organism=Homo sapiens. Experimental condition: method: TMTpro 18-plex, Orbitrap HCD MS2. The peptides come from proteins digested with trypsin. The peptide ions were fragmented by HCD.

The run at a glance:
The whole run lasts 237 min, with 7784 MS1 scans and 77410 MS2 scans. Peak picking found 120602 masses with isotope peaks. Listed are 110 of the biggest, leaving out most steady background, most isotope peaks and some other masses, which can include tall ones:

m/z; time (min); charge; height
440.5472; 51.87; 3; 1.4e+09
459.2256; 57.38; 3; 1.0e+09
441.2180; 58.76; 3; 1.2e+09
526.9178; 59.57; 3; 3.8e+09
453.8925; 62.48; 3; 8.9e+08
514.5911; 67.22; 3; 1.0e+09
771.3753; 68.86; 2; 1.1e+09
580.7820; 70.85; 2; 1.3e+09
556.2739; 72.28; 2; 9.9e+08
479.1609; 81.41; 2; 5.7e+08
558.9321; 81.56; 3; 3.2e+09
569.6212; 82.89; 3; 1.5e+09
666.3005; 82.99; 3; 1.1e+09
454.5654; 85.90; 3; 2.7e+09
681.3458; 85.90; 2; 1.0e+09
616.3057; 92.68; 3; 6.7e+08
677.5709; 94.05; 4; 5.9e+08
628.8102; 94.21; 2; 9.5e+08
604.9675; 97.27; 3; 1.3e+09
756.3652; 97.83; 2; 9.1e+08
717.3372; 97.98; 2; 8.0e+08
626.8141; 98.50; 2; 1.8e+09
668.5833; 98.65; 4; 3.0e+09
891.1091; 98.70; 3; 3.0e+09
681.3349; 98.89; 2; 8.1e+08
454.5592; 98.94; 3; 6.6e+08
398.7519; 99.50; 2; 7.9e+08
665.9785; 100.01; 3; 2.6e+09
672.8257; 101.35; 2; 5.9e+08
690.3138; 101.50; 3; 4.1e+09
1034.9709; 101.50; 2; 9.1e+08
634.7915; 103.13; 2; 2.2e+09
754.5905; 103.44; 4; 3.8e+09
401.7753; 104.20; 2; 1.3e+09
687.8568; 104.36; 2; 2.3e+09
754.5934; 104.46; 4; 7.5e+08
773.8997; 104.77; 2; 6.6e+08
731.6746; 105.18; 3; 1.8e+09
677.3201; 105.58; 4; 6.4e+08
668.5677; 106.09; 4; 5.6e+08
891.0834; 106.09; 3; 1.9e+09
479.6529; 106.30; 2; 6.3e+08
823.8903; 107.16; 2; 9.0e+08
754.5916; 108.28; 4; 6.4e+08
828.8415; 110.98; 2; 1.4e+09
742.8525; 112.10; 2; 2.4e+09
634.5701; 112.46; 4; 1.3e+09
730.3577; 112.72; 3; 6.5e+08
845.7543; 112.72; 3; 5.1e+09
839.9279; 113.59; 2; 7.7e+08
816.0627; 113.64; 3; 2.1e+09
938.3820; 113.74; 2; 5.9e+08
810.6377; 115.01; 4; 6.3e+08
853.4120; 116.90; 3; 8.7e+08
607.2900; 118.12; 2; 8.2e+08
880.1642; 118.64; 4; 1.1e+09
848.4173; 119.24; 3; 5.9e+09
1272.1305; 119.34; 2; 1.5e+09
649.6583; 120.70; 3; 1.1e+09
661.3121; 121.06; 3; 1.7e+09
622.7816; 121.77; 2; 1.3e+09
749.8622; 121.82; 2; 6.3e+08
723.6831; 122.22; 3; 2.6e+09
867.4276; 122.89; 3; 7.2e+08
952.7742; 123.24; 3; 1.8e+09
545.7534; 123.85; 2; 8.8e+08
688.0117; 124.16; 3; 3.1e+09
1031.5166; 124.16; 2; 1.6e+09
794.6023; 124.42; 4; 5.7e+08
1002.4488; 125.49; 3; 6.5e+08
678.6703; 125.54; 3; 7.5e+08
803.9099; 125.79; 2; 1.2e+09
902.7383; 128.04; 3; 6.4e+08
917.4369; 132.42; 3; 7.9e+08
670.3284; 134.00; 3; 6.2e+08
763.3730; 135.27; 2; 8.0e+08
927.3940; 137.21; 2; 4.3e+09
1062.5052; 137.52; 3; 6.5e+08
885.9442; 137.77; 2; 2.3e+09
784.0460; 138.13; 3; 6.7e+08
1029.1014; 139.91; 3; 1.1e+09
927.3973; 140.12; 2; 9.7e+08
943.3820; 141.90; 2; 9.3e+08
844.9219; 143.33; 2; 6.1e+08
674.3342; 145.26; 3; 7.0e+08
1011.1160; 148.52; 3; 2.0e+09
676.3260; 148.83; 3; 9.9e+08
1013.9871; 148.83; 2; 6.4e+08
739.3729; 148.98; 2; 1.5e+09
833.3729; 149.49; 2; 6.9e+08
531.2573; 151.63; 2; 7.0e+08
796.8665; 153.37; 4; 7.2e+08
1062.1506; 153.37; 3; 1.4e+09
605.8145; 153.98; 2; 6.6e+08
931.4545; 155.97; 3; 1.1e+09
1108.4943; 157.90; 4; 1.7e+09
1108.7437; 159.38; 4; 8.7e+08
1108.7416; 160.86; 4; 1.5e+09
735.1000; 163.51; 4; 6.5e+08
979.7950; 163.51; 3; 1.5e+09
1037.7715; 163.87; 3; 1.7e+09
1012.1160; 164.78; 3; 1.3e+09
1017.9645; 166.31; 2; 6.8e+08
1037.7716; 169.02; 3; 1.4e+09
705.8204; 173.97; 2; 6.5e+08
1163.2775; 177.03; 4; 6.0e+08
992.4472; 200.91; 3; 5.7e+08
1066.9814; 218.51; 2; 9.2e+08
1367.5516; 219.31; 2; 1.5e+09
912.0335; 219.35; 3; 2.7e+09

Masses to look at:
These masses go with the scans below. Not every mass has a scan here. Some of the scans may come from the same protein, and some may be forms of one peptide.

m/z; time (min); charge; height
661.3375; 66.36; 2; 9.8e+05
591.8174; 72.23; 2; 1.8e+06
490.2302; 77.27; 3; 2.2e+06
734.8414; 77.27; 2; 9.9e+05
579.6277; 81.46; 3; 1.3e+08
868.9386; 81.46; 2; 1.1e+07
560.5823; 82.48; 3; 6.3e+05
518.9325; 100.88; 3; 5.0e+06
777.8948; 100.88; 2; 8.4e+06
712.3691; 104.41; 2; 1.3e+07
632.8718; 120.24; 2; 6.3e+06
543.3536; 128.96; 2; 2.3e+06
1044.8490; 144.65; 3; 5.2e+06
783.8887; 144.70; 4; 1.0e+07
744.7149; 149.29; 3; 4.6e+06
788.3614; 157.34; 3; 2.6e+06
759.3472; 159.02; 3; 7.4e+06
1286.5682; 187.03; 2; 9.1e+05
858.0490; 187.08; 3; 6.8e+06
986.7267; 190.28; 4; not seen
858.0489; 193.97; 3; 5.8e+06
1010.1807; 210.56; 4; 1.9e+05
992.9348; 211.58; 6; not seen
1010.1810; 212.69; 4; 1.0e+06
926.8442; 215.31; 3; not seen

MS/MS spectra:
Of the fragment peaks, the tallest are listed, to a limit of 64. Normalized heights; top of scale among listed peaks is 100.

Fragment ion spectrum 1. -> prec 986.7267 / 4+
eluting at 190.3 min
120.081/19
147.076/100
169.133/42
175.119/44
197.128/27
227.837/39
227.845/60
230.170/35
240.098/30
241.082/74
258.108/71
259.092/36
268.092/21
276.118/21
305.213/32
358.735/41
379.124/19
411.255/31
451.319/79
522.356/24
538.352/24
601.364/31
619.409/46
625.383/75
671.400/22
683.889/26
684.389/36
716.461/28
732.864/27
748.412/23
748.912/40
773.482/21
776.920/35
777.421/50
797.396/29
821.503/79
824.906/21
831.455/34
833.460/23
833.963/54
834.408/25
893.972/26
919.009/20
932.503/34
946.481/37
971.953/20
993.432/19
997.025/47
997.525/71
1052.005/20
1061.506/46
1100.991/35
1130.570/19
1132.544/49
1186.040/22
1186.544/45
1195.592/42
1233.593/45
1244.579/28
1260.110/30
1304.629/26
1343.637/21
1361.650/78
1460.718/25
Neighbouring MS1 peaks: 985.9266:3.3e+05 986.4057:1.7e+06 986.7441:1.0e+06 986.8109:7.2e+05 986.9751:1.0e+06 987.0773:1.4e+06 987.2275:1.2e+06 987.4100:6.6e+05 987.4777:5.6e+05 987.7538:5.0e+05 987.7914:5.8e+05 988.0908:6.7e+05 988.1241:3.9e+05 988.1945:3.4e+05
Best candidate: [TMTpro]-EK[TMTpro]NTS[Phospho]SETTM[Oxidation]EEELGLVGATADDTEAELIR [40%]; or [TMTpro]-EK[TMTpro]NTSS[Phospho]ETTM[Oxidation]EEELGLVGATADDTEAELIR [25%]; or [TMTpro]-EK[TMTpro]NT[Phospho]SSETTM[Oxidation]EEELGLVGATADDTEAELIR [20%]
Explained peaks (best match):
y13+	1361.65
y10+	1132.54
y9+	1061.51
y11+	1233.59
b15++ isotope	1186.54
y1+	175.12
y8+	946.48
b13++	1100.99
y7+	831.46
tag ion	305.21
y5+	601.36
b7++	732.86
y12+	1304.63
y14+	1460.72
b15++	1186.04
b9-H2O++	824.91
y13-H2O+	1343.64
b13-H3PO4++	1052.01
b11++	971.95

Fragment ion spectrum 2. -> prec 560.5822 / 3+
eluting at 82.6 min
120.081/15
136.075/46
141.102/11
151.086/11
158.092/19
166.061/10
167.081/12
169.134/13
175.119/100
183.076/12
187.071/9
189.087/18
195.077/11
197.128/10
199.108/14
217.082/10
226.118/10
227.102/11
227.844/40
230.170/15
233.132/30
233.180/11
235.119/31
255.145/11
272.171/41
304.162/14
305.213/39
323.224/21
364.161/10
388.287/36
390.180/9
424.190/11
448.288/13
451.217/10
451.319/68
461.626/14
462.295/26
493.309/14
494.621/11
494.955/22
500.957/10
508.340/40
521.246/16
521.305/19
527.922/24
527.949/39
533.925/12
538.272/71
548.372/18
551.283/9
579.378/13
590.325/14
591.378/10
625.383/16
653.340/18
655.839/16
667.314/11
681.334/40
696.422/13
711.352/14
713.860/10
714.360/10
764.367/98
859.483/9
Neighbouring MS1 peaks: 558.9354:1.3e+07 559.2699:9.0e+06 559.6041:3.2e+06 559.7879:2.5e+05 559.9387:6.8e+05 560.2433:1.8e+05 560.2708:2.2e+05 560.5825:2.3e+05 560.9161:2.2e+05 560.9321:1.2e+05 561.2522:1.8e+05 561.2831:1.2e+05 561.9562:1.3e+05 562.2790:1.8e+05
Best candidate: [TMTpro]-S[Phospho]FC[Carbamidomethyl]HPEPHER [99%]
Explained peaks:
y1+	175.12
y6+	764.37
y4+	538.27
b3-H3PO4+	681.33
tag ion	305.21
p-H3PO4+++	527.92
y1-NH3+	158.09
b2-H3PO4+	521.31
y4-NH3+	521.25
imm F	120.08
y2+	304.16
y5+	667.31
y3-NH3+	424.19
y7++	451.22
int HPE	364.16

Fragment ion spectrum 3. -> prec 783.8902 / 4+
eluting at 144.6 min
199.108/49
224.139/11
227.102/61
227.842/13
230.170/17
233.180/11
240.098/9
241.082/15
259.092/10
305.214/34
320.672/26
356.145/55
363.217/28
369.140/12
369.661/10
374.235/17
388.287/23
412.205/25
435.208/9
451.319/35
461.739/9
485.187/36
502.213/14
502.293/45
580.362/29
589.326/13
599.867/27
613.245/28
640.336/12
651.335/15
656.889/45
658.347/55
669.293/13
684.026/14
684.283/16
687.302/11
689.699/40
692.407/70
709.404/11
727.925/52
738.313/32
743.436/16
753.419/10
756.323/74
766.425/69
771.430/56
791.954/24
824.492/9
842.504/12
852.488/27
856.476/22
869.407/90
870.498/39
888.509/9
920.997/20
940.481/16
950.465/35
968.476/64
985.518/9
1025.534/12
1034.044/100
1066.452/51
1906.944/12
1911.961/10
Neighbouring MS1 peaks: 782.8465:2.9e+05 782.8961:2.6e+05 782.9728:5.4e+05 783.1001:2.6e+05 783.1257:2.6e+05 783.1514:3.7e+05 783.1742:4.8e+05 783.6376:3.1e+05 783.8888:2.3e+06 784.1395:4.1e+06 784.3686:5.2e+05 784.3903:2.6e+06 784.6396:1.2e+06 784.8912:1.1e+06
Best candidate: [TMTpro]-S[Phospho]QSS[Phospho]IVPEEEQAANK[TMTpro]GEEK[TMTpro] [95%]
Explained peaks:
y13++	1034.04
b5-H3PO4+	869.41
b4-H3PO4+	756.32
y7++	692.41
y4+	766.43
b6-H3PO4+	968.48
int PE	227.10
int PEE	356.15
y8++	727.93
b6+	1066.45
int PE-CO	199.11
y6++	656.89
b2-H3PO4+	502.29
y13+++	689.70
int PEEE	485.19
y1+	451.32
tag ion	305.21
y2+	580.36
int PEEEQ	613.25
y5++	599.87
y9++	791.95
y10++	856.48
y11++	921.00
int PEEEQA	684.28
int EE-H2O	241.08
b3-H2O+	669.29
b3-H3PO4+	589.33
y13-NH3++	1025.53
y3+	709.40
b3+	687.30
int EE	259.09
y12++	985.52

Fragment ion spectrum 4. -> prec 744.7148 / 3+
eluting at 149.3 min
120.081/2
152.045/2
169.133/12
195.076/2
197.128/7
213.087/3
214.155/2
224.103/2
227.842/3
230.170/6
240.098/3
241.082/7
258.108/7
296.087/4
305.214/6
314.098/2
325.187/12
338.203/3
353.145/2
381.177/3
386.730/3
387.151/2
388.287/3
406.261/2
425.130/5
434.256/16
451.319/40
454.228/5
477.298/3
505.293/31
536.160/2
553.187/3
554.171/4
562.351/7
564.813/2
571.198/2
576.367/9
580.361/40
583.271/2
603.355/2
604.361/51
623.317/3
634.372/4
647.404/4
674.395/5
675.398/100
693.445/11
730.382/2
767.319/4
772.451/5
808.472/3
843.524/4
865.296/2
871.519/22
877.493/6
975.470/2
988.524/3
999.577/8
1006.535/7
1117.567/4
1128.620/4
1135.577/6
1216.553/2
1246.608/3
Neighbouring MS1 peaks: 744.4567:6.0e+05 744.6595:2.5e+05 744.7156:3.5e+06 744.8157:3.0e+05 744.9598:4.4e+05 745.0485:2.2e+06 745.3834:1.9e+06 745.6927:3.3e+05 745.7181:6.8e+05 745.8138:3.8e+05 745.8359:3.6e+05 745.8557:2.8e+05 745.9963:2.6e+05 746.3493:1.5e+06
Best candidate: [TMTpro]-EAVAPVQEES[Phospho]DLEK[TMTpro] [99%]
Explained peaks:
b4+	675.40
b3+	604.36
y2+	580.36
y1+	451.32
b2+	505.29
b6+	871.52
b1+	434.26
int PV-CO	169.13
int PVQ	325.19
y3+	693.45
a3+	576.37
b7+	999.58
y2-H2O+	562.35
int PV	197.13
y6-H3PO4+	1006.54
int QE	258.11
y5-H3PO4+	877.49
y7-H3PO4+	1135.58
tag ion	305.21
int PVQE	454.23
b5+	772.45
a6+	843.52
a4+	647.40
b8+	1128.62
a2+	477.30
y4+	808.47
int QE-H2O	240.10
y5+	975.47
int PVQEE	583.27
y10-H3PO4++	730.38
a1+	406.26
int QEE	387.15

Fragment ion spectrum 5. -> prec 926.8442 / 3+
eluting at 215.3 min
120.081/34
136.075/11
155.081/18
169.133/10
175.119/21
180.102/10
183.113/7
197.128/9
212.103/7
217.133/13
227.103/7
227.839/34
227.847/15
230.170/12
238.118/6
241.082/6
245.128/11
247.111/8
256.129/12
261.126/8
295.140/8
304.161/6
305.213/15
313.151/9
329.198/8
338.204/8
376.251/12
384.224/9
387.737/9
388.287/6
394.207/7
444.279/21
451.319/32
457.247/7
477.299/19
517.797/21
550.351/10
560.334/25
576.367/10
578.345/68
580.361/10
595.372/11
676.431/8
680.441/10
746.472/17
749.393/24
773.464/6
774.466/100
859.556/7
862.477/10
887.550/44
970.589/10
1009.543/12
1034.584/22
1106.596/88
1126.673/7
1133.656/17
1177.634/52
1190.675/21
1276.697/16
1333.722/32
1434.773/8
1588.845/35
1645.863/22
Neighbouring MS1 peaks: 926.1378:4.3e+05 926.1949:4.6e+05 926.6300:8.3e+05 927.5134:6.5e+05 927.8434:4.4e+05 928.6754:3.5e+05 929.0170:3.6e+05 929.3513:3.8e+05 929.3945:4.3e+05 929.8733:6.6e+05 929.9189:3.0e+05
Best candidate: [TMTpro]-ATTPVIM[Oxidation]VGPGTGVAPFIGFIQER [99%]
Explained peaks:
b5+	774.47
y9+	1106.60
b3+	578.35
y10+	1177.63
b6+	887.55
y15+	1588.85
imm F	120.08
y12+	1333.72
b3-H2O+	560.33
y6+	749.39
y16+	1645.86
b7+	1034.58
y1+	175.12
b9+	1190.68
b2+	477.30
int GP	155.08
a5+	746.47
b8+	1133.66
y11+	1276.70
tag ion	305.21
int PF-CO	217.13
y8+	1009.54
int PGT	256.13
b1+	376.25
int PF	245.13
b7-CH4SO+	970.59
a3+	550.35
int PV-CO	169.13
y7+	862.48
int GPGT	313.15
int PV	197.13
int M[Oxidation]V	247.11
y13+	1434.77
int IM[Oxidation]	261.13
a6+	859.56
int GPG	212.10
int PVIM[Oxidation]	457.25
b9-CH4SO+	1126.67
int PGT-H2O	238.12
y2+	304.16

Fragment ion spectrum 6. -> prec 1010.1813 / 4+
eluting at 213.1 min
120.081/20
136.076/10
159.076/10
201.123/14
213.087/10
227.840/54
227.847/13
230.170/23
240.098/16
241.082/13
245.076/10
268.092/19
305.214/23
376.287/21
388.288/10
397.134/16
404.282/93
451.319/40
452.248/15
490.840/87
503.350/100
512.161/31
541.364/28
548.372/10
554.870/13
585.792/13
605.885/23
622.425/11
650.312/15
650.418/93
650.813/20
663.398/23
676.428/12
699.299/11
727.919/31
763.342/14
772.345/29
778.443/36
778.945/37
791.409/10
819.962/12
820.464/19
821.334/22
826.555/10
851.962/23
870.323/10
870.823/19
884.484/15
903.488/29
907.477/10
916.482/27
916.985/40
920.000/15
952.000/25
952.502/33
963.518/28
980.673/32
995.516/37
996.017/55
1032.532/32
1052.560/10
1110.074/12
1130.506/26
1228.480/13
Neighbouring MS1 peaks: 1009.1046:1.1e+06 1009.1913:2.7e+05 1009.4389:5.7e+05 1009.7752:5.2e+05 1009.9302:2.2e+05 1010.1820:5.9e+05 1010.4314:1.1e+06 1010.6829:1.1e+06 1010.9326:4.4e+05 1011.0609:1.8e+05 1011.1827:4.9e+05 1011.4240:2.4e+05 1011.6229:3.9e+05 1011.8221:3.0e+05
Best candidate: [TMTpro]-VVFS[Phospho]S[Phospho]DES[Phospho]S[Phospho]EEDLSAEM[Oxidation]TEDETPK[TMTpro]K[TMTpro] [70%]; or [TMTpro]-VVFS[Phospho]S[Phospho]DESS[Phospho]EEDLS[Phospho]AEM[Oxidation]TEDETPK[TMTpro]K[TMTpro] [15%]; or [TMTpro]-VVFS[Phospho]S[Phospho]DES[Phospho]SEEDLS[Phospho]AEM[Oxidation]TEDETPK[TMTpro]K[TMTpro] [5%]
Explained peaks (best match):
b2+	503.35
b1+	404.28
b3+	650.42
y3++	490.84
y12++ isotope	996.02
y1+	451.32
y10++ isotope	916.99
y8++ isotope	778.95
y12++	995.52
y8++	778.44
y11++ isotope	952.50
y3+	980.67
y7++	727.92
y12-CH4SO++	963.52
y4++	541.36
y10++	916.48
b7-H3PO4+	1130.51
y11++	952.00
y5++	605.89
y6++	663.40
y9++	851.96
tag ion	305.21
a1+	376.29
imm F	120.08
y9-CH4SO++ isotope	820.46
y11-CH4SO++	920.00
y10-CH4SO++	884.48
int LS	201.12
b7+	1228.48
y9-CH4SO++	819.96
a3+	622.43
int DE	245.08
y10-H2O++	907.48
int SA	159.08

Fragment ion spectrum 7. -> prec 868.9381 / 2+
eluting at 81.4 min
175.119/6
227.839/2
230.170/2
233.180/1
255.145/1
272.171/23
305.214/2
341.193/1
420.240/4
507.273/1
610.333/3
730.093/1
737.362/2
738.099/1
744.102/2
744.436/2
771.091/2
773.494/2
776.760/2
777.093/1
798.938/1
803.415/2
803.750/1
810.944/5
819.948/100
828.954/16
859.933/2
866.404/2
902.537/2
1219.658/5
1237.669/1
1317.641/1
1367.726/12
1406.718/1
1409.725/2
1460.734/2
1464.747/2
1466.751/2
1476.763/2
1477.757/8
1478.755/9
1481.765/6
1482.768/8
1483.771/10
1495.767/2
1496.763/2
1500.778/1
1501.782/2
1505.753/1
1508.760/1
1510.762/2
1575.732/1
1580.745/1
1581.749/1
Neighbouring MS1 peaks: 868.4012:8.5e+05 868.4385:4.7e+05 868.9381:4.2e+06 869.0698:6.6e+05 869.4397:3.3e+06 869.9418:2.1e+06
Best candidate: [TMTpro]-DSTEEK[TMTpro]S[Phospho]PR [99%]
Explained peaks:
p-H3PO4++	819.95
y2+	272.17
b7-H3PO4+	1367.73
y1+	175.12
y8-H3PO4+	1219.66
b1+	420.24
y8-H3PO4++	610.33
y4-H3PO4+	773.49
b4+	737.36
p-H2O++	859.93
b5+	866.40
tag ion	305.21
y5-H3PO4+	902.54
y3-H3PO4+	341.19
y2-NH3+	255.15
y8+	1317.64
b2+	507.27

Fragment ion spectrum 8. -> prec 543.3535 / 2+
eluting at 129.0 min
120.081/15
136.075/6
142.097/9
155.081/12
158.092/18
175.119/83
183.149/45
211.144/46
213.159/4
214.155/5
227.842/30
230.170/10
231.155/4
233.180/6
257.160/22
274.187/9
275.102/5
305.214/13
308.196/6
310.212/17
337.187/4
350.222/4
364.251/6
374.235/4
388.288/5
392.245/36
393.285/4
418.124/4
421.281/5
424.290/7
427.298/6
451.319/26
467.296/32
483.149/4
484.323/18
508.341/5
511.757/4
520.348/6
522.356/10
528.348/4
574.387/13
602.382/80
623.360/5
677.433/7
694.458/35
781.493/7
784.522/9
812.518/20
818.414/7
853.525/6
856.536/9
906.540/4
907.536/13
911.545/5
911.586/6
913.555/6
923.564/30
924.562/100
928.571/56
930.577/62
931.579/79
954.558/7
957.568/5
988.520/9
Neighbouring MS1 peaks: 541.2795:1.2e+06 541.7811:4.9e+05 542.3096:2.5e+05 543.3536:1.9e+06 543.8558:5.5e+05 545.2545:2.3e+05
Best candidate: [TMTpro]-SPLPIVR [90%]
Explained peaks:
y1+	175.12
b3+	602.38
b1+	392.25
y6+	694.46
y4-NH3+	467.30
y2-NH3+	257.16
b5+	812.52
y1-NH3+	158.09
y4+	484.32
int PIV	310.21
a3+	574.39
tag ion	305.21
a5+	784.52
y2+	274.19
y6-NH3+	677.43
int PLP	308.20
int PLPIV	520.35
a1+	364.25
b6+	911.59
int PLPI	421.28

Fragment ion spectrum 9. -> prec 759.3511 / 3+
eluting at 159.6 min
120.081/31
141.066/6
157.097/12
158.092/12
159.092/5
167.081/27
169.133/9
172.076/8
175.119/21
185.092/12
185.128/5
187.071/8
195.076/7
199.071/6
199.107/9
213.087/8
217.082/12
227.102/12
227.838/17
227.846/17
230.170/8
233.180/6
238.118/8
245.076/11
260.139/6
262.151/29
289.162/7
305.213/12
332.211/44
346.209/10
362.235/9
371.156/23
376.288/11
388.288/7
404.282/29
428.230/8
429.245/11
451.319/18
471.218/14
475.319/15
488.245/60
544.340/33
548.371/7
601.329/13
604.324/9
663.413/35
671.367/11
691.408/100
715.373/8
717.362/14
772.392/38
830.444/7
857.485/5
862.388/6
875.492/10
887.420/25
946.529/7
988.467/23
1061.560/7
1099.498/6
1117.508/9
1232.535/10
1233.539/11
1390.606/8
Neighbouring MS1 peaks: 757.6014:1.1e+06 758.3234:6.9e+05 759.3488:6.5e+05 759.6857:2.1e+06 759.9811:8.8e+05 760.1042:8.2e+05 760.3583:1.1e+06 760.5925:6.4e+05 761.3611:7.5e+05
Best candidate: [TMTpro]-VAS[Phospho]FPSADETDGNLPESR [99%]
Explained peaks:
b4-H3PO4+	691.41
y4+	488.25
y7+	772.39
b3-H3PO4+	544.34
imm F	120.08
b1+	404.28
y2+	262.15
int PS-H2O	167.08
y8+	887.42
y9+	988.47
int PSAD	371.16
y1+	175.12
b2+	475.32
y4-NH3+	471.22
y5+	601.33
int PS	185.09
int TD	217.08
int PS-CO	157.10
y1-NH3+	158.09
tag ion	305.21
int PE	227.10
int DE	245.08
y11+ isotope	1233.54
a1+	376.29
y11+	1232.54
b6-H3PO4+	875.49
int PE-CO	199.11
y10+	1117.51
int AD	187.07
y13+	1390.61
y6+	715.37
b7-H3PO4+	946.53
b8-H3PO4+	1061.56
y10-H2O+	1099.50
int TD-H2O	199.07

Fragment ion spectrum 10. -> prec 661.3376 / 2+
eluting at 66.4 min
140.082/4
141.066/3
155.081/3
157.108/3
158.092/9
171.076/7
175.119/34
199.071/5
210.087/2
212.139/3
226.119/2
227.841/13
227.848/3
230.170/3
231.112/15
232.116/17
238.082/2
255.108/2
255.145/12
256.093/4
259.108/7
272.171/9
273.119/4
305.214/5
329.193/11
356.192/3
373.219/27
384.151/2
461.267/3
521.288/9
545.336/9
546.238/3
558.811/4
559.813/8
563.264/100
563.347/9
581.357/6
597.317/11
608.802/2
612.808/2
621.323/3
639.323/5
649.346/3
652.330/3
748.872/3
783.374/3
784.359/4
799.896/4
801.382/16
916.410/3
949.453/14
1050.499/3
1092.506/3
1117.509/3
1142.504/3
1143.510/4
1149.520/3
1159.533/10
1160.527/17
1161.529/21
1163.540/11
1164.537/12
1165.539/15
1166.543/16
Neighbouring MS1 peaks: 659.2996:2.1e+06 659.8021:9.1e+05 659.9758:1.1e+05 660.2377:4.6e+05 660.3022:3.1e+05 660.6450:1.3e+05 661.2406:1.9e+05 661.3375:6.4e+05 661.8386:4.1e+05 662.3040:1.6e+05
Best candidate: [TMTpro]-TDQQGDTPR [99%]
Explained peaks:
y1+	175.12
y3+	373.22
y7+	801.38
b6+	949.45
y2-NH3+	255.15
y2+	272.17
y1-NH3+	158.09
b2+	521.29
tag ion	305.21
y7-NH3+	784.36
b3+	649.35
y7-H2O+	783.37
p-H2O++	652.33
y3-NH3+	356.19
y8+	916.41
y1-H2O+	157.11
b7+	1050.50

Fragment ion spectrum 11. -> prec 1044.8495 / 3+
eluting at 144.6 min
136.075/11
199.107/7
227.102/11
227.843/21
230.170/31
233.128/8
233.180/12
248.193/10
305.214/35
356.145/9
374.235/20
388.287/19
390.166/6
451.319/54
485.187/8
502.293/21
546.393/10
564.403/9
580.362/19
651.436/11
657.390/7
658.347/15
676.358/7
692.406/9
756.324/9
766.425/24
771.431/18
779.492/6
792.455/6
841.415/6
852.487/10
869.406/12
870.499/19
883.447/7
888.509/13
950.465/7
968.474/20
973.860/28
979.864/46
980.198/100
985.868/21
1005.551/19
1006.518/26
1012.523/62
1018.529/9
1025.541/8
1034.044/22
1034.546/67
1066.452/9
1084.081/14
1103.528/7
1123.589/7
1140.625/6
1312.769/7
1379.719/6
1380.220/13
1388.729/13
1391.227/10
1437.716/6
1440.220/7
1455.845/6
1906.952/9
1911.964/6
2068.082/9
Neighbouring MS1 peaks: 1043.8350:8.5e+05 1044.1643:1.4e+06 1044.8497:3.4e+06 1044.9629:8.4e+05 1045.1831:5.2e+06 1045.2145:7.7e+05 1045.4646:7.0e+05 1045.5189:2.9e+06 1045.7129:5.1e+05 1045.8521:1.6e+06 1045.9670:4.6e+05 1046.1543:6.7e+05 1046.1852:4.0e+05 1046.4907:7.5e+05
Same neutral mass as scan 3, in a different charge state and at about the same time. Recurring here: that scan's b6+, y1+, y2+, y4+, y7++ and y13++.
Best candidate: [TMTpro]-S[Phospho]QSS[Phospho]IVPEEEQAANK[TMTpro]GEEK[TMTpro] [55%]; or [TMTpro]-S[Phospho]QS[Phospho]SIVPEEEQAANK[TMTpro]GEEK[TMTpro] [35%]; or [TMTpro]-SQS[Phospho]S[Phospho]IVPEEEQAANK[TMTpro]GEEK[TMTpro] [5%]
Explained peaks (best match):
y1+	451.32
tag ion	305.21
y4+	766.43
y13++	1034.04
b2-H3PO4+	502.29
b6-H3PO4+	968.47
y2+	580.36
b5-H3PO4+	869.41
b4-H3PO4+	756.32
b6+	1066.45
y7++	692.41
y13-NH3++	1025.54
y6+	1312.77

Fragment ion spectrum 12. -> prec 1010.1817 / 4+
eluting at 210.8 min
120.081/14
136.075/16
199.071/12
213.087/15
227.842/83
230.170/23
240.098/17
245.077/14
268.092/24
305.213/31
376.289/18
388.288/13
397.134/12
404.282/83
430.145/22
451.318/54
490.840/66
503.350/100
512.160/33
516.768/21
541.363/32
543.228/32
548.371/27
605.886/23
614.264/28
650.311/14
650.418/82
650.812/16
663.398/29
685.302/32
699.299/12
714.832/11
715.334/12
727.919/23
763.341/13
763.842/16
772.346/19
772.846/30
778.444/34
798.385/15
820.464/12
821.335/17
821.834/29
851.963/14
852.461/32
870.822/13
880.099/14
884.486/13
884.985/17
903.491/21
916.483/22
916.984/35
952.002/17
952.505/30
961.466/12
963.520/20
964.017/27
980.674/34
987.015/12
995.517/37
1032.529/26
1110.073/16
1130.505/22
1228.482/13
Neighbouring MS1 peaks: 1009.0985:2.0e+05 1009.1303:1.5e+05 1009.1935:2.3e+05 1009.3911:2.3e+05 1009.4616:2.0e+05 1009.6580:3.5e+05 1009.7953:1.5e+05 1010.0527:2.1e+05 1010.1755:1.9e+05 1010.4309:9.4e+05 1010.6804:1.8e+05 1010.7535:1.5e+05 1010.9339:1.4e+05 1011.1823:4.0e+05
Best candidate: [TMTpro]-VVFS[Phospho]S[Phospho]DES[Phospho]S[Phospho]EEDLSAEM[Oxidation]TEDETPK[TMTpro]K[TMTpro] [65%]; or [TMTpro]-VVFS[Phospho]S[Phospho]DESS[Phospho]EEDLS[Phospho]AEM[Oxidation]TEDETPK[TMTpro]K[TMTpro] [20%]; or [TMTpro]-VVFS[Phospho]S[Phospho]DES[Phospho]SEEDLS[Phospho]AEM[Oxidation]TEDETPK[TMTpro]K[TMTpro] [10%]
Explained peaks (best match):
b2+	503.35
b1+	404.28
b3+	650.42
y3++	490.84
y1+	451.32
y12++	995.52
y10++ isotope	916.98
y8++	778.44
y3+	980.67
y4++	541.36
tag ion	305.21
y11++ isotope	952.51
y6++	663.40
y12-CH4SO++ isotope	964.02
y7++	727.92
y5++	605.89
y10++	916.48
b7-H3PO4+	1130.51
y12-CH4SO++	963.52
a1+	376.29
y11++	952.00
y10-CH4SO++ isotope	884.99
imm F	120.08
int DE	245.08
y9++	851.96
b7+	1228.48
y10-CH4SO++	884.49

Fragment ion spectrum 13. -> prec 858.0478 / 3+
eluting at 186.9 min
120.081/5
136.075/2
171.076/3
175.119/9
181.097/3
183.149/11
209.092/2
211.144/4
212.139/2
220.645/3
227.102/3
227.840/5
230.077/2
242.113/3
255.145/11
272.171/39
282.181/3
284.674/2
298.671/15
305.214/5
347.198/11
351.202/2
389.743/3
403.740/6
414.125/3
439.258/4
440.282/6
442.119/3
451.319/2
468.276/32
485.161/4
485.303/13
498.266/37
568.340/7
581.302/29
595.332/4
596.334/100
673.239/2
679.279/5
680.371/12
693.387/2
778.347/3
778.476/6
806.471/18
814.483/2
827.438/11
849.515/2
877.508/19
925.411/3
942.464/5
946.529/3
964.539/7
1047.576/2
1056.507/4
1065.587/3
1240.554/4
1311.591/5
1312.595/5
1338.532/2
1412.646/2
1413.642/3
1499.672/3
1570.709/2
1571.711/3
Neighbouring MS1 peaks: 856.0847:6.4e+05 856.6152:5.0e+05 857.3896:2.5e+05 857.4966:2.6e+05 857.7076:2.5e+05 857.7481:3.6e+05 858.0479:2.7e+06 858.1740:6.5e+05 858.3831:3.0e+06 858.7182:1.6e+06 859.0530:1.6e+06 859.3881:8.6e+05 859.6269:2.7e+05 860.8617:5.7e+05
Best candidate: [TMTpro]-YQPLASTAS[Phospho]DNDFVT[Phospho]PEPR [98%]
Explained peaks:
b2+	596.33
y2+	272.17
y4+	498.27
b1+	468.28
y5-H3PO4+	581.30
b5+	877.51
b4+	806.47
y6-H3PO4+	680.37
y7-H3PO4+	827.44
int PL-CO	183.15
y2-NH3+	255.15
y1+	175.12
a2+	568.34
b6+	964.54
a1+	440.28
a4+	778.48
imm F	120.08
tag ion	305.21
y5+	679.28
y8-H3PO4+	942.46
y9-H3PO4+	1056.51
int PL	211.14
b6-H2O+	946.53
y6+	778.35
int PLA	282.18
b7+	1065.59
y7+	925.41
int PE	227.10
b7-H2O+	1047.58
y11-H3PO4+	1338.53
b3+	693.39
imm Y	136.08
int DN	230.08
a5+	849.52
int PE-H2O	209.09

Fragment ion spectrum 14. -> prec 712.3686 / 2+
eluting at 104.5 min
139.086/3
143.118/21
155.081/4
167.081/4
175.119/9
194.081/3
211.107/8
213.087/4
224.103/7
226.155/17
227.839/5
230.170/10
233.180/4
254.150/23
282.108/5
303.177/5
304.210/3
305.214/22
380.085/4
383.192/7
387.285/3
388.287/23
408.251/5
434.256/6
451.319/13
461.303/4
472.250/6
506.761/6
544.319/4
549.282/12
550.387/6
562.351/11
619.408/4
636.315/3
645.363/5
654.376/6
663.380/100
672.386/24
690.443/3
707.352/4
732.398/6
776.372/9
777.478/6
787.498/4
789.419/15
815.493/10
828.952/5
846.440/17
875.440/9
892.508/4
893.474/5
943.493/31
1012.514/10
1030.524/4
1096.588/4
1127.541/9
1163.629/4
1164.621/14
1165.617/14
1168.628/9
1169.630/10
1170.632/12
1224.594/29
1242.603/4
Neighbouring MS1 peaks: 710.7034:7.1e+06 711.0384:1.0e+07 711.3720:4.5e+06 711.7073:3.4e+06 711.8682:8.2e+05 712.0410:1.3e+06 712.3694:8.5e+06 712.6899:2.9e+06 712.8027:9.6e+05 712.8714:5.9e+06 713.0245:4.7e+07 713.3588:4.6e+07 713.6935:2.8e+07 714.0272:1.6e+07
Best candidate: [TMTpro]-EDSAS[Phospho]VK[TMTpro] [99%]
Explained peaks:
p-H3PO4++	663.38
tag ion	305.21
y1+	451.32
b2+	549.28
b5-H3PO4+	776.37
y5-H3PO4+	777.48
b1+	434.26
y2+	550.39
b4+	707.35
y3-H3PO4+	619.41
y6-H3PO4+	892.51
b3+	636.32
y4-H3PO4+	690.44

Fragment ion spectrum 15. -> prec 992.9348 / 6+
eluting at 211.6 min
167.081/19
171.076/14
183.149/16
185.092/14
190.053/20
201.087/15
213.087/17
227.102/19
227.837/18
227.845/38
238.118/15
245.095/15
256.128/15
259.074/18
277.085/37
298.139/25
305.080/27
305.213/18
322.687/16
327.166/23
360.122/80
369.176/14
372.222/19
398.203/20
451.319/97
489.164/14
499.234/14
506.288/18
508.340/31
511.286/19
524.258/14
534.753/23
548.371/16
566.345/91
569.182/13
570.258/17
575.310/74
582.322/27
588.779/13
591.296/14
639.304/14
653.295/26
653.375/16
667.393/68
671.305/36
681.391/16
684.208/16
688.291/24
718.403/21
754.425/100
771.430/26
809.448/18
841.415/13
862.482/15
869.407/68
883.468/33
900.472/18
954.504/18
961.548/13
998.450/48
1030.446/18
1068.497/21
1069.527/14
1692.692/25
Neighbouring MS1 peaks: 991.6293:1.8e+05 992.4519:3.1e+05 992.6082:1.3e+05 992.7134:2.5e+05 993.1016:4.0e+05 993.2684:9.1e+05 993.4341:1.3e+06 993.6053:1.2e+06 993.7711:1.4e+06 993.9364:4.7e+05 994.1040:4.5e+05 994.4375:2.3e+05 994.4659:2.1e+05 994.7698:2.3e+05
Best candidate: unidentified

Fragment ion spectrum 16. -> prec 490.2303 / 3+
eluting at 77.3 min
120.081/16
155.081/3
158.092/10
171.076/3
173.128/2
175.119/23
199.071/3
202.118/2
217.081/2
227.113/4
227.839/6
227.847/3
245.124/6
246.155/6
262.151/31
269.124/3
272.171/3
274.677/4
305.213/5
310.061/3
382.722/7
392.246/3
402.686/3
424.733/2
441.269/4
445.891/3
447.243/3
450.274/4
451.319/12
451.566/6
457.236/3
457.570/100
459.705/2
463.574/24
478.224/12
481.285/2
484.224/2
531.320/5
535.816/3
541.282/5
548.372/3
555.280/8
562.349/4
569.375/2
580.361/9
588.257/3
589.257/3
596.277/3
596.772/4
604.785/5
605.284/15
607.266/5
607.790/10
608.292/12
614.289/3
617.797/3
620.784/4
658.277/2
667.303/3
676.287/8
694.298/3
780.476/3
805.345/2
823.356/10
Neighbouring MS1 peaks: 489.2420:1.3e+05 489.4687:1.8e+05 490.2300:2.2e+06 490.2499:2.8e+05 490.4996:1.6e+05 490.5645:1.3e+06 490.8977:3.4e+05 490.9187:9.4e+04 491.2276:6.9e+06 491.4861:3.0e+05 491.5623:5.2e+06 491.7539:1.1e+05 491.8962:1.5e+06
Best candidate: [TMTpro]-SRFS[Phospho]ESESR [99%]
Explained peaks:
p-H3PO4+++	457.57
y2+	262.15
y1+	175.12
imm F	120.08
y4+	478.22
y1-NH3+	158.09
y7-H3PO4+	823.36
b7-H3PO4++	555.28
y6-H3PO4+	676.29
b4-H3PO4++	382.72
y2-NH3+	245.12
b2-NH3+	531.32
tag ion	305.21
y5+	607.27
b2++	274.68
b5-H3PO4++	447.24
y5-H2O+	589.26
b1+	392.25
int ES-H2O	199.07
int ES	217.08
p-H2O+++	484.22

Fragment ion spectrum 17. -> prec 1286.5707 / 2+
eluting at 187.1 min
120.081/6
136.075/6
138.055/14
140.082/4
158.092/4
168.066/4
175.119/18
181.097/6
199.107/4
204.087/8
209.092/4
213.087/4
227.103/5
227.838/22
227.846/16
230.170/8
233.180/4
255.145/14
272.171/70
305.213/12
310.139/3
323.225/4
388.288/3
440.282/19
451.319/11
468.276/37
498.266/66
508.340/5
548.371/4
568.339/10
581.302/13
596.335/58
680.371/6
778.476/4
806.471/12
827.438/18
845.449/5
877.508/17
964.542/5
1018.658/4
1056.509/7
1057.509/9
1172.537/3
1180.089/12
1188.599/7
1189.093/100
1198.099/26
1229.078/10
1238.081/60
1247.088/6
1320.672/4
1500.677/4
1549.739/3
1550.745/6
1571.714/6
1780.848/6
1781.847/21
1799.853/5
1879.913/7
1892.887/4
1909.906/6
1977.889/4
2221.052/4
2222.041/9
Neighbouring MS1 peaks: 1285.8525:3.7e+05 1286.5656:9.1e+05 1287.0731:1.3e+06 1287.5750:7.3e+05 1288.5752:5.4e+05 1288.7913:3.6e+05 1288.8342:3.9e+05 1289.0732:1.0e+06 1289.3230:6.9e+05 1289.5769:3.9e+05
Best candidate: [TMTpro]-YQPLASTAS[Phospho]DNDFVT[Phospho]PEPR [50%]; or [TMTpro]-YQPLAST[Phospho]ASDNDFVT[Phospho]PEPR [45%]
Explained peaks (best match):
y2+	272.17
y4+	498.27
b2+	596.34
b1+	468.28
a1+	440.28
y1+	175.12
y7-H3PO4+	827.44
b5+	877.51
y2-NH3+	255.15
y5-H3PO4+	581.30
b4+	806.47
tag ion	305.21
a2+	568.34
y9-H3PO4+ isotope	1057.51
y9-H3PO4+	1056.51
imm F	120.08
y6-H3PO4+	680.37
b12-H3PO4+ isotope	1550.75
imm Y	136.08
int PE	227.10
b6+	964.54
a4+	778.48
y1-NH3+	158.09
int PE-H2O	209.09
b10-H3PO4+	1320.67
int PE-CO	199.11
b12-H3PO4+	1549.74

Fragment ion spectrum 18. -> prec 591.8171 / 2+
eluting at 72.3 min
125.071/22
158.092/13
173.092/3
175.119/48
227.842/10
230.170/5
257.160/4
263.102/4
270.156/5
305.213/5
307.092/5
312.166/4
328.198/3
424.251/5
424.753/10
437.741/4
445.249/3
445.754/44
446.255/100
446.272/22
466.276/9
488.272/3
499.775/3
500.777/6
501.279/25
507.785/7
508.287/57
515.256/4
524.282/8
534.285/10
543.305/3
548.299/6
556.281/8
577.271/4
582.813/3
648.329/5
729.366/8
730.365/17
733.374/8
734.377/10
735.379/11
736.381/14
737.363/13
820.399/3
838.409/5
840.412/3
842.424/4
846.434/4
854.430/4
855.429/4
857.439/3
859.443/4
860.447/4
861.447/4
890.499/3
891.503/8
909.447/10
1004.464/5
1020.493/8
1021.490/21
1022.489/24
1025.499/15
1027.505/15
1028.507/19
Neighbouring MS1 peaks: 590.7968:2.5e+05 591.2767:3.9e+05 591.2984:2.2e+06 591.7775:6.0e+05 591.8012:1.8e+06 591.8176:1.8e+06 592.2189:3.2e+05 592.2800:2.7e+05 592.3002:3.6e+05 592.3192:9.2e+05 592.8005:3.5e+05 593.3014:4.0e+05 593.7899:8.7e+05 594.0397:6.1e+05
Best candidate: [TMTpro]-TESDTAVR [99%]
Explained peaks:
y1+	175.12
y4+	446.27
y1-NH3+	158.09
b4+	737.36
b6+	909.45
y6+	648.33
b5+	838.41
tag ion	305.21
y2-NH3+	257.16
b5-H2O+	820.40
y3-NH3+	328.20
p-H2O++	582.81

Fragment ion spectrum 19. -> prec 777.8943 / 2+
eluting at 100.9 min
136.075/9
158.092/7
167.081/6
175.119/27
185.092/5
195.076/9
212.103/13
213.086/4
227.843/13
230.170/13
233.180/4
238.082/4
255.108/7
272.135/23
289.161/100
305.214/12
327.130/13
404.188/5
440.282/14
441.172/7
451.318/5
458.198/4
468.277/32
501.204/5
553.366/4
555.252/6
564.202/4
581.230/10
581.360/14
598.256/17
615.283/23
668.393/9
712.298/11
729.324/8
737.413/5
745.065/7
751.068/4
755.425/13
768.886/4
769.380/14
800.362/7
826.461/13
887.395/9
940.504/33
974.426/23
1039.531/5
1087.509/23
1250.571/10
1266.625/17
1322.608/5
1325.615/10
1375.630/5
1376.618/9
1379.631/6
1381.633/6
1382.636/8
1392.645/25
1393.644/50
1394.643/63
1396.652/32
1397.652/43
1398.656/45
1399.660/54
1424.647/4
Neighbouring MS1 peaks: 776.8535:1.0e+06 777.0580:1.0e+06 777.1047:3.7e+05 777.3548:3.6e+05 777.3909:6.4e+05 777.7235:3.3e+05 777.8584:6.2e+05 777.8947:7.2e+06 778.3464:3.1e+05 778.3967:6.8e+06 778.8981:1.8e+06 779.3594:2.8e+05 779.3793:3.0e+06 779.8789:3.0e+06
Best candidate: [TMTpro]-YLSSANPNDNR [99%]
Explained peaks:
y2+	289.16
b6+	940.50
b1+	468.28
y1+	175.12
y9+	974.43
y2-NH3+	272.14
y5+	615.28
y10+	1087.51
b9+	1266.63
y5-NH3+	598.26
b2+	581.36
a1+	440.28
p-NH3++	769.38
int PND	327.13
int NP	212.10
b5+	826.46
b4+	755.43
tag ion	305.21
y6-NH3+	712.30
y8+	887.40
b3+	668.39
imm Y	136.08
y6+	729.32
y7+	800.36
y1-NH3+	158.09
int NPND	441.17
b4-H2O+	737.41
y3+	404.19
y4-NH3+	501.20
p-H2O++	768.89
a2+	553.37

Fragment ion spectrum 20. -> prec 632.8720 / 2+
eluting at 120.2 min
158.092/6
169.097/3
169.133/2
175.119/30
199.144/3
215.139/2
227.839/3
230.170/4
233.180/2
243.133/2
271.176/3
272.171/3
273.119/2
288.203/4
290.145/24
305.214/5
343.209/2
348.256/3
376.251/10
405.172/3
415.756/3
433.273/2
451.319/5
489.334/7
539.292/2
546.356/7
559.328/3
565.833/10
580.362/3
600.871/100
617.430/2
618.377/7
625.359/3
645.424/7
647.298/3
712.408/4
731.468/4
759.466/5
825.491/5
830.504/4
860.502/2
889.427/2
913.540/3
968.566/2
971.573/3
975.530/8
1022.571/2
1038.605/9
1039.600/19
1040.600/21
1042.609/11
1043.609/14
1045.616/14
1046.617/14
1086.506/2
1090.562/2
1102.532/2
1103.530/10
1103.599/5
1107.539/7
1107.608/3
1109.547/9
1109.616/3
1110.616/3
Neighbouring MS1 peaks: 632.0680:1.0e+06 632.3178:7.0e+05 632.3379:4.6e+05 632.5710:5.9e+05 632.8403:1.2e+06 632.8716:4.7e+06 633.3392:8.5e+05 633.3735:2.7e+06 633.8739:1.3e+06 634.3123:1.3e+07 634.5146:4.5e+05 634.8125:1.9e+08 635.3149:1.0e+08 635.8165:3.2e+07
Best candidate: [TMTpro]-ALGVNAM[Oxidation]LR [99%]
Explained peaks:
p-CH4SO++	600.87
y1+	175.12
b1+	376.25
b4+	645.42
b2+	489.33
b3+	546.36
y1-NH3+	158.09
b5+	759.47
y8-CH4SO+	825.49
tag ion	305.21
b6+	830.50
y2+	288.20
a5+	731.47
y7-CH4SO+	712.41
y2-NH3+	271.18
a1+	348.26
b7-CH4SO+	913.54
a4+	617.43

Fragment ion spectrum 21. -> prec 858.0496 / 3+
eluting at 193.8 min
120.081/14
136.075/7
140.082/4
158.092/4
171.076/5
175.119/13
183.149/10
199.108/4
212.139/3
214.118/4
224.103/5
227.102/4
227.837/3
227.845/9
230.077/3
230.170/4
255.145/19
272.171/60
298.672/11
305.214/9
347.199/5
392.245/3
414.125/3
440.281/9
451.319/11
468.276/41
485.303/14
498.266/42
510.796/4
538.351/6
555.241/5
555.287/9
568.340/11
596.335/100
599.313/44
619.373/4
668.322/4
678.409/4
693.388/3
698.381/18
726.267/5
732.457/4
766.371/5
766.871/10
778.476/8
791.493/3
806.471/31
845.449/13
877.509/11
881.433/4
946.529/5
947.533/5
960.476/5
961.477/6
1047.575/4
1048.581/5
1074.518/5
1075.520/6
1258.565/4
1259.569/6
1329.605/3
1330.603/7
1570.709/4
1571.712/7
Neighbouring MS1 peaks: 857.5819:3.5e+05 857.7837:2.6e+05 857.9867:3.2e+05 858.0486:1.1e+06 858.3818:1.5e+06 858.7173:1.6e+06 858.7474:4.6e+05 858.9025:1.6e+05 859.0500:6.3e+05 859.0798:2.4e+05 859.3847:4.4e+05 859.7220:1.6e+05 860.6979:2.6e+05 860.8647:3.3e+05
Same precursor as scan 13, but 7 min later. A modification may sit on another residue here, which would move the fragments between the two sites. The peaks in common include that scan's b1+, b2+, b3+, b4+, b5+, y1+, y2+ and y4+.
Best candidate: [TMTpro]-YQPLAS[Phospho]TAS[Phospho]DNDFVTPEPR [85%]; or [TMTpro]-YQPLAST[Phospho]AS[Phospho]DNDFVTPEPR [10%]
Explained peaks (best match):
b2+	596.34
y2+	272.17
y5+	599.31
y4+	498.27
b1+	468.28
b4+	806.47
y2-NH3+	255.15
y6+	698.38
imm F	120.08
y7+	845.45
y1+	175.12
a2+	568.34
b5+	877.51
tag ion	305.21
a1+	440.28
a4+	778.48
imm Y	136.08
y9+ isotope	1075.52
y11-H3PO4+ isotope	1259.57
y8+ isotope	961.48
y8+	960.48
b6-H3PO4+ isotope	947.53
b6-H3PO4+	946.53
y9+	1074.52
int PE	227.10
y11-H3PO4+	1258.57
y1-NH3+	158.09
int TP	199.11
b7-H3PO4+	1047.58
y12-H3PO4+	1329.61
b3+	693.39
int DN	230.08

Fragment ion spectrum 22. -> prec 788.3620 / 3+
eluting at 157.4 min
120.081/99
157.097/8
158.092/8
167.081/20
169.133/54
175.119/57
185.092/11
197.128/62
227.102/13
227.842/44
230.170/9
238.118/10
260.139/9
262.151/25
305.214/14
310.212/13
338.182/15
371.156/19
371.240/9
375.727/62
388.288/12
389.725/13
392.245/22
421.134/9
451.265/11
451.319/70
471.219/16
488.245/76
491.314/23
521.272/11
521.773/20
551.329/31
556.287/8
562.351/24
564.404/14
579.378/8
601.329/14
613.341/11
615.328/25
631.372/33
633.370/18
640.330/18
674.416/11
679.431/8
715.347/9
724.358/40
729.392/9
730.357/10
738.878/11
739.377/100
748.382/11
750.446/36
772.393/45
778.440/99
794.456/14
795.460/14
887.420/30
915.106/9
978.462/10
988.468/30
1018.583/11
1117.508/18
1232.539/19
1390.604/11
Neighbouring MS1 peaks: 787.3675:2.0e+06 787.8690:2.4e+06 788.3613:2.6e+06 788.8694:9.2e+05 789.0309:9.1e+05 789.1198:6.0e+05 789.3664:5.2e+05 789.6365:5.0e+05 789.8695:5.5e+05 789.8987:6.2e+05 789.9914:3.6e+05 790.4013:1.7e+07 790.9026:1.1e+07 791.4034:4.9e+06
Against scan 9, the neutral mass is about 87.03 Da heavier. Recurring here: scan 9's y4+, y5+, y7+, y8+, y9+, y10+, y11+ and y13+. Shifted by that mass: that scan's b1+ to 491.31 (b2+ here), b2+ to 562.35 (b3+ here).
Best candidate: [TMTpro]-SVAS[Phospho]FPSADETDGNLPESR [99%]
Explained peaks:
b5-H3PO4+	778.44
imm F	120.08
y4+	488.25
y1+	175.12
y7+	772.39
b4-H3PO4+	631.37
y9+	988.47
y8+	887.42
y2+	262.15
b3+	562.35
b2+	491.31
b1+	392.25
int PS-H2O	167.08
y11+	1232.54
int PSAD	371.16
y10+	1117.51
y4-NH3+	471.22
tag ion	305.21
y5+	601.33
int PE	227.10
y13+	1390.60
int PS	185.09
y1-NH3+	158.09
int PS-CO	157.10

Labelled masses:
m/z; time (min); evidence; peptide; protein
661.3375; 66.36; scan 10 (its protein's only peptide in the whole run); [TMTpro]-TDQQGDTPR; DGKZ (rests on one peptide)
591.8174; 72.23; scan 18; [TMTpro]-TESDTAVR; ROCK1
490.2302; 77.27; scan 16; [TMTpro]-SRFS[Phospho]ESESR; KIAA1671
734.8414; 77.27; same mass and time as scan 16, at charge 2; [TMTpro]-SRFS[Phospho]ESESR; KIAA1671
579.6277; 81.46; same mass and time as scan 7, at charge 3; [TMTpro]-DSTEEK[TMTpro]S[Phospho]PR; KIAA1671
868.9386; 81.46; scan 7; [TMTpro]-DSTEEK[TMTpro]S[Phospho]PR; KIAA1671
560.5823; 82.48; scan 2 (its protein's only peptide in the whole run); [TMTpro]-S[Phospho]FC[Carbamidomethyl]HPEPHER; TMEM94 (rests on one peptide)
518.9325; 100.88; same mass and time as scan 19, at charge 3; [TMTpro]-YLSSANPNDNR; ROCK1
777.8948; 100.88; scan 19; [TMTpro]-YLSSANPNDNR; ROCK1
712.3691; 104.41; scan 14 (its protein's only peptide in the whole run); [TMTpro]-EDSAS[Phospho]VK[TMTpro]; SYNRG (rests on one peptide)
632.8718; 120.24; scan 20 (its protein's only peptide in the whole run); [TMTpro]-ALGVNAM[Oxidation]LR; CRABP1 (rests on one peptide)
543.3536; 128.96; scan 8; [TMTpro]-SPLPIVR; NCAPD2
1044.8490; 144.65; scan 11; [TMTpro]-S[Phospho]QSS[Phospho]IVPEEEQAANK[TMTpro]GEEK[TMTpro] (site uncertain); SMARCE1
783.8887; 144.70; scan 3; [TMTpro]-S[Phospho]QSS[Phospho]IVPEEEQAANK[TMTpro]GEEK[TMTpro]; SMARCE1
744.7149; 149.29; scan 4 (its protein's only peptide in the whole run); [TMTpro]-EAVAPVQEES[Phospho]DLEK[TMTpro]; DYNC1I2 (rests on one peptide)
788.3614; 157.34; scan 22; [TMTpro]-SVAS[Phospho]FPSADETDGNLPESR; ROCK1
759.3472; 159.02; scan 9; [TMTpro]-VAS[Phospho]FPSADETDGNLPESR; ROCK1
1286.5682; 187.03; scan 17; [TMTpro]-YQPLASTAS[Phospho]DNDFVT[Phospho]PEPR (site uncertain); NCAPD2
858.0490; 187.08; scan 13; [TMTpro]-YQPLASTAS[Phospho]DNDFVT[Phospho]PEPR; NCAPD2
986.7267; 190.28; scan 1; [TMTpro]-EK[TMTpro]NTS[Phospho]SETTM[Oxidation]EEELGLVGATADDTEAELIR (site uncertain); NCAPD2
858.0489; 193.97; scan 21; [TMTpro]-YQPLAS[Phospho]TAS[Phospho]DNDFVTPEPR (site uncertain); NCAPD2
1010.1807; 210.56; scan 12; [TMTpro]-VVFS[Phospho]S[Phospho]DES[Phospho]S[Phospho]EEDLSAEM[Oxidation]TEDETPK[TMTpro]K[TMTpro] (site uncertain); NCAPD2
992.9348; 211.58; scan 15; unknown; -
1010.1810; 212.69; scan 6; [TMTpro]-VVFS[Phospho]S[Phospho]DES[Phospho]S[Phospho]EEDLSAEM[Oxidation]TEDETPK[TMTpro]K[TMTpro] (site uncertain); NCAPD2
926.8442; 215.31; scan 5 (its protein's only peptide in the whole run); [TMTpro]-ATTPVIM[Oxidation]VGPGTGVAPFIGFIQER; POR (rests on one peptide)

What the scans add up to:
- Scans 1, 6, 8, 12, 13, 17 and 21: 4 peptides of Condensin complex subunit 1 (NCAPD2, Q15021). These scans cover residues 968-997, 1066-1072, 1325-1343 and 1363-1387 of its 1401 residues.
- Scans 7 and 16: 2 peptides of Uncharacterized protein KIAA1671 (KIAA1671, Q9BY89). These scans cover residues 1666-1674 and 1689-1697 of its 1806 residues.
- Scans 9, 18, 19 and 22: 4 peptides of Rho-associated protein kinase 1 (ROCK1, Q13464). These scans cover residues 405-415, 556-563 and 1102-1120 of its 1354 residues.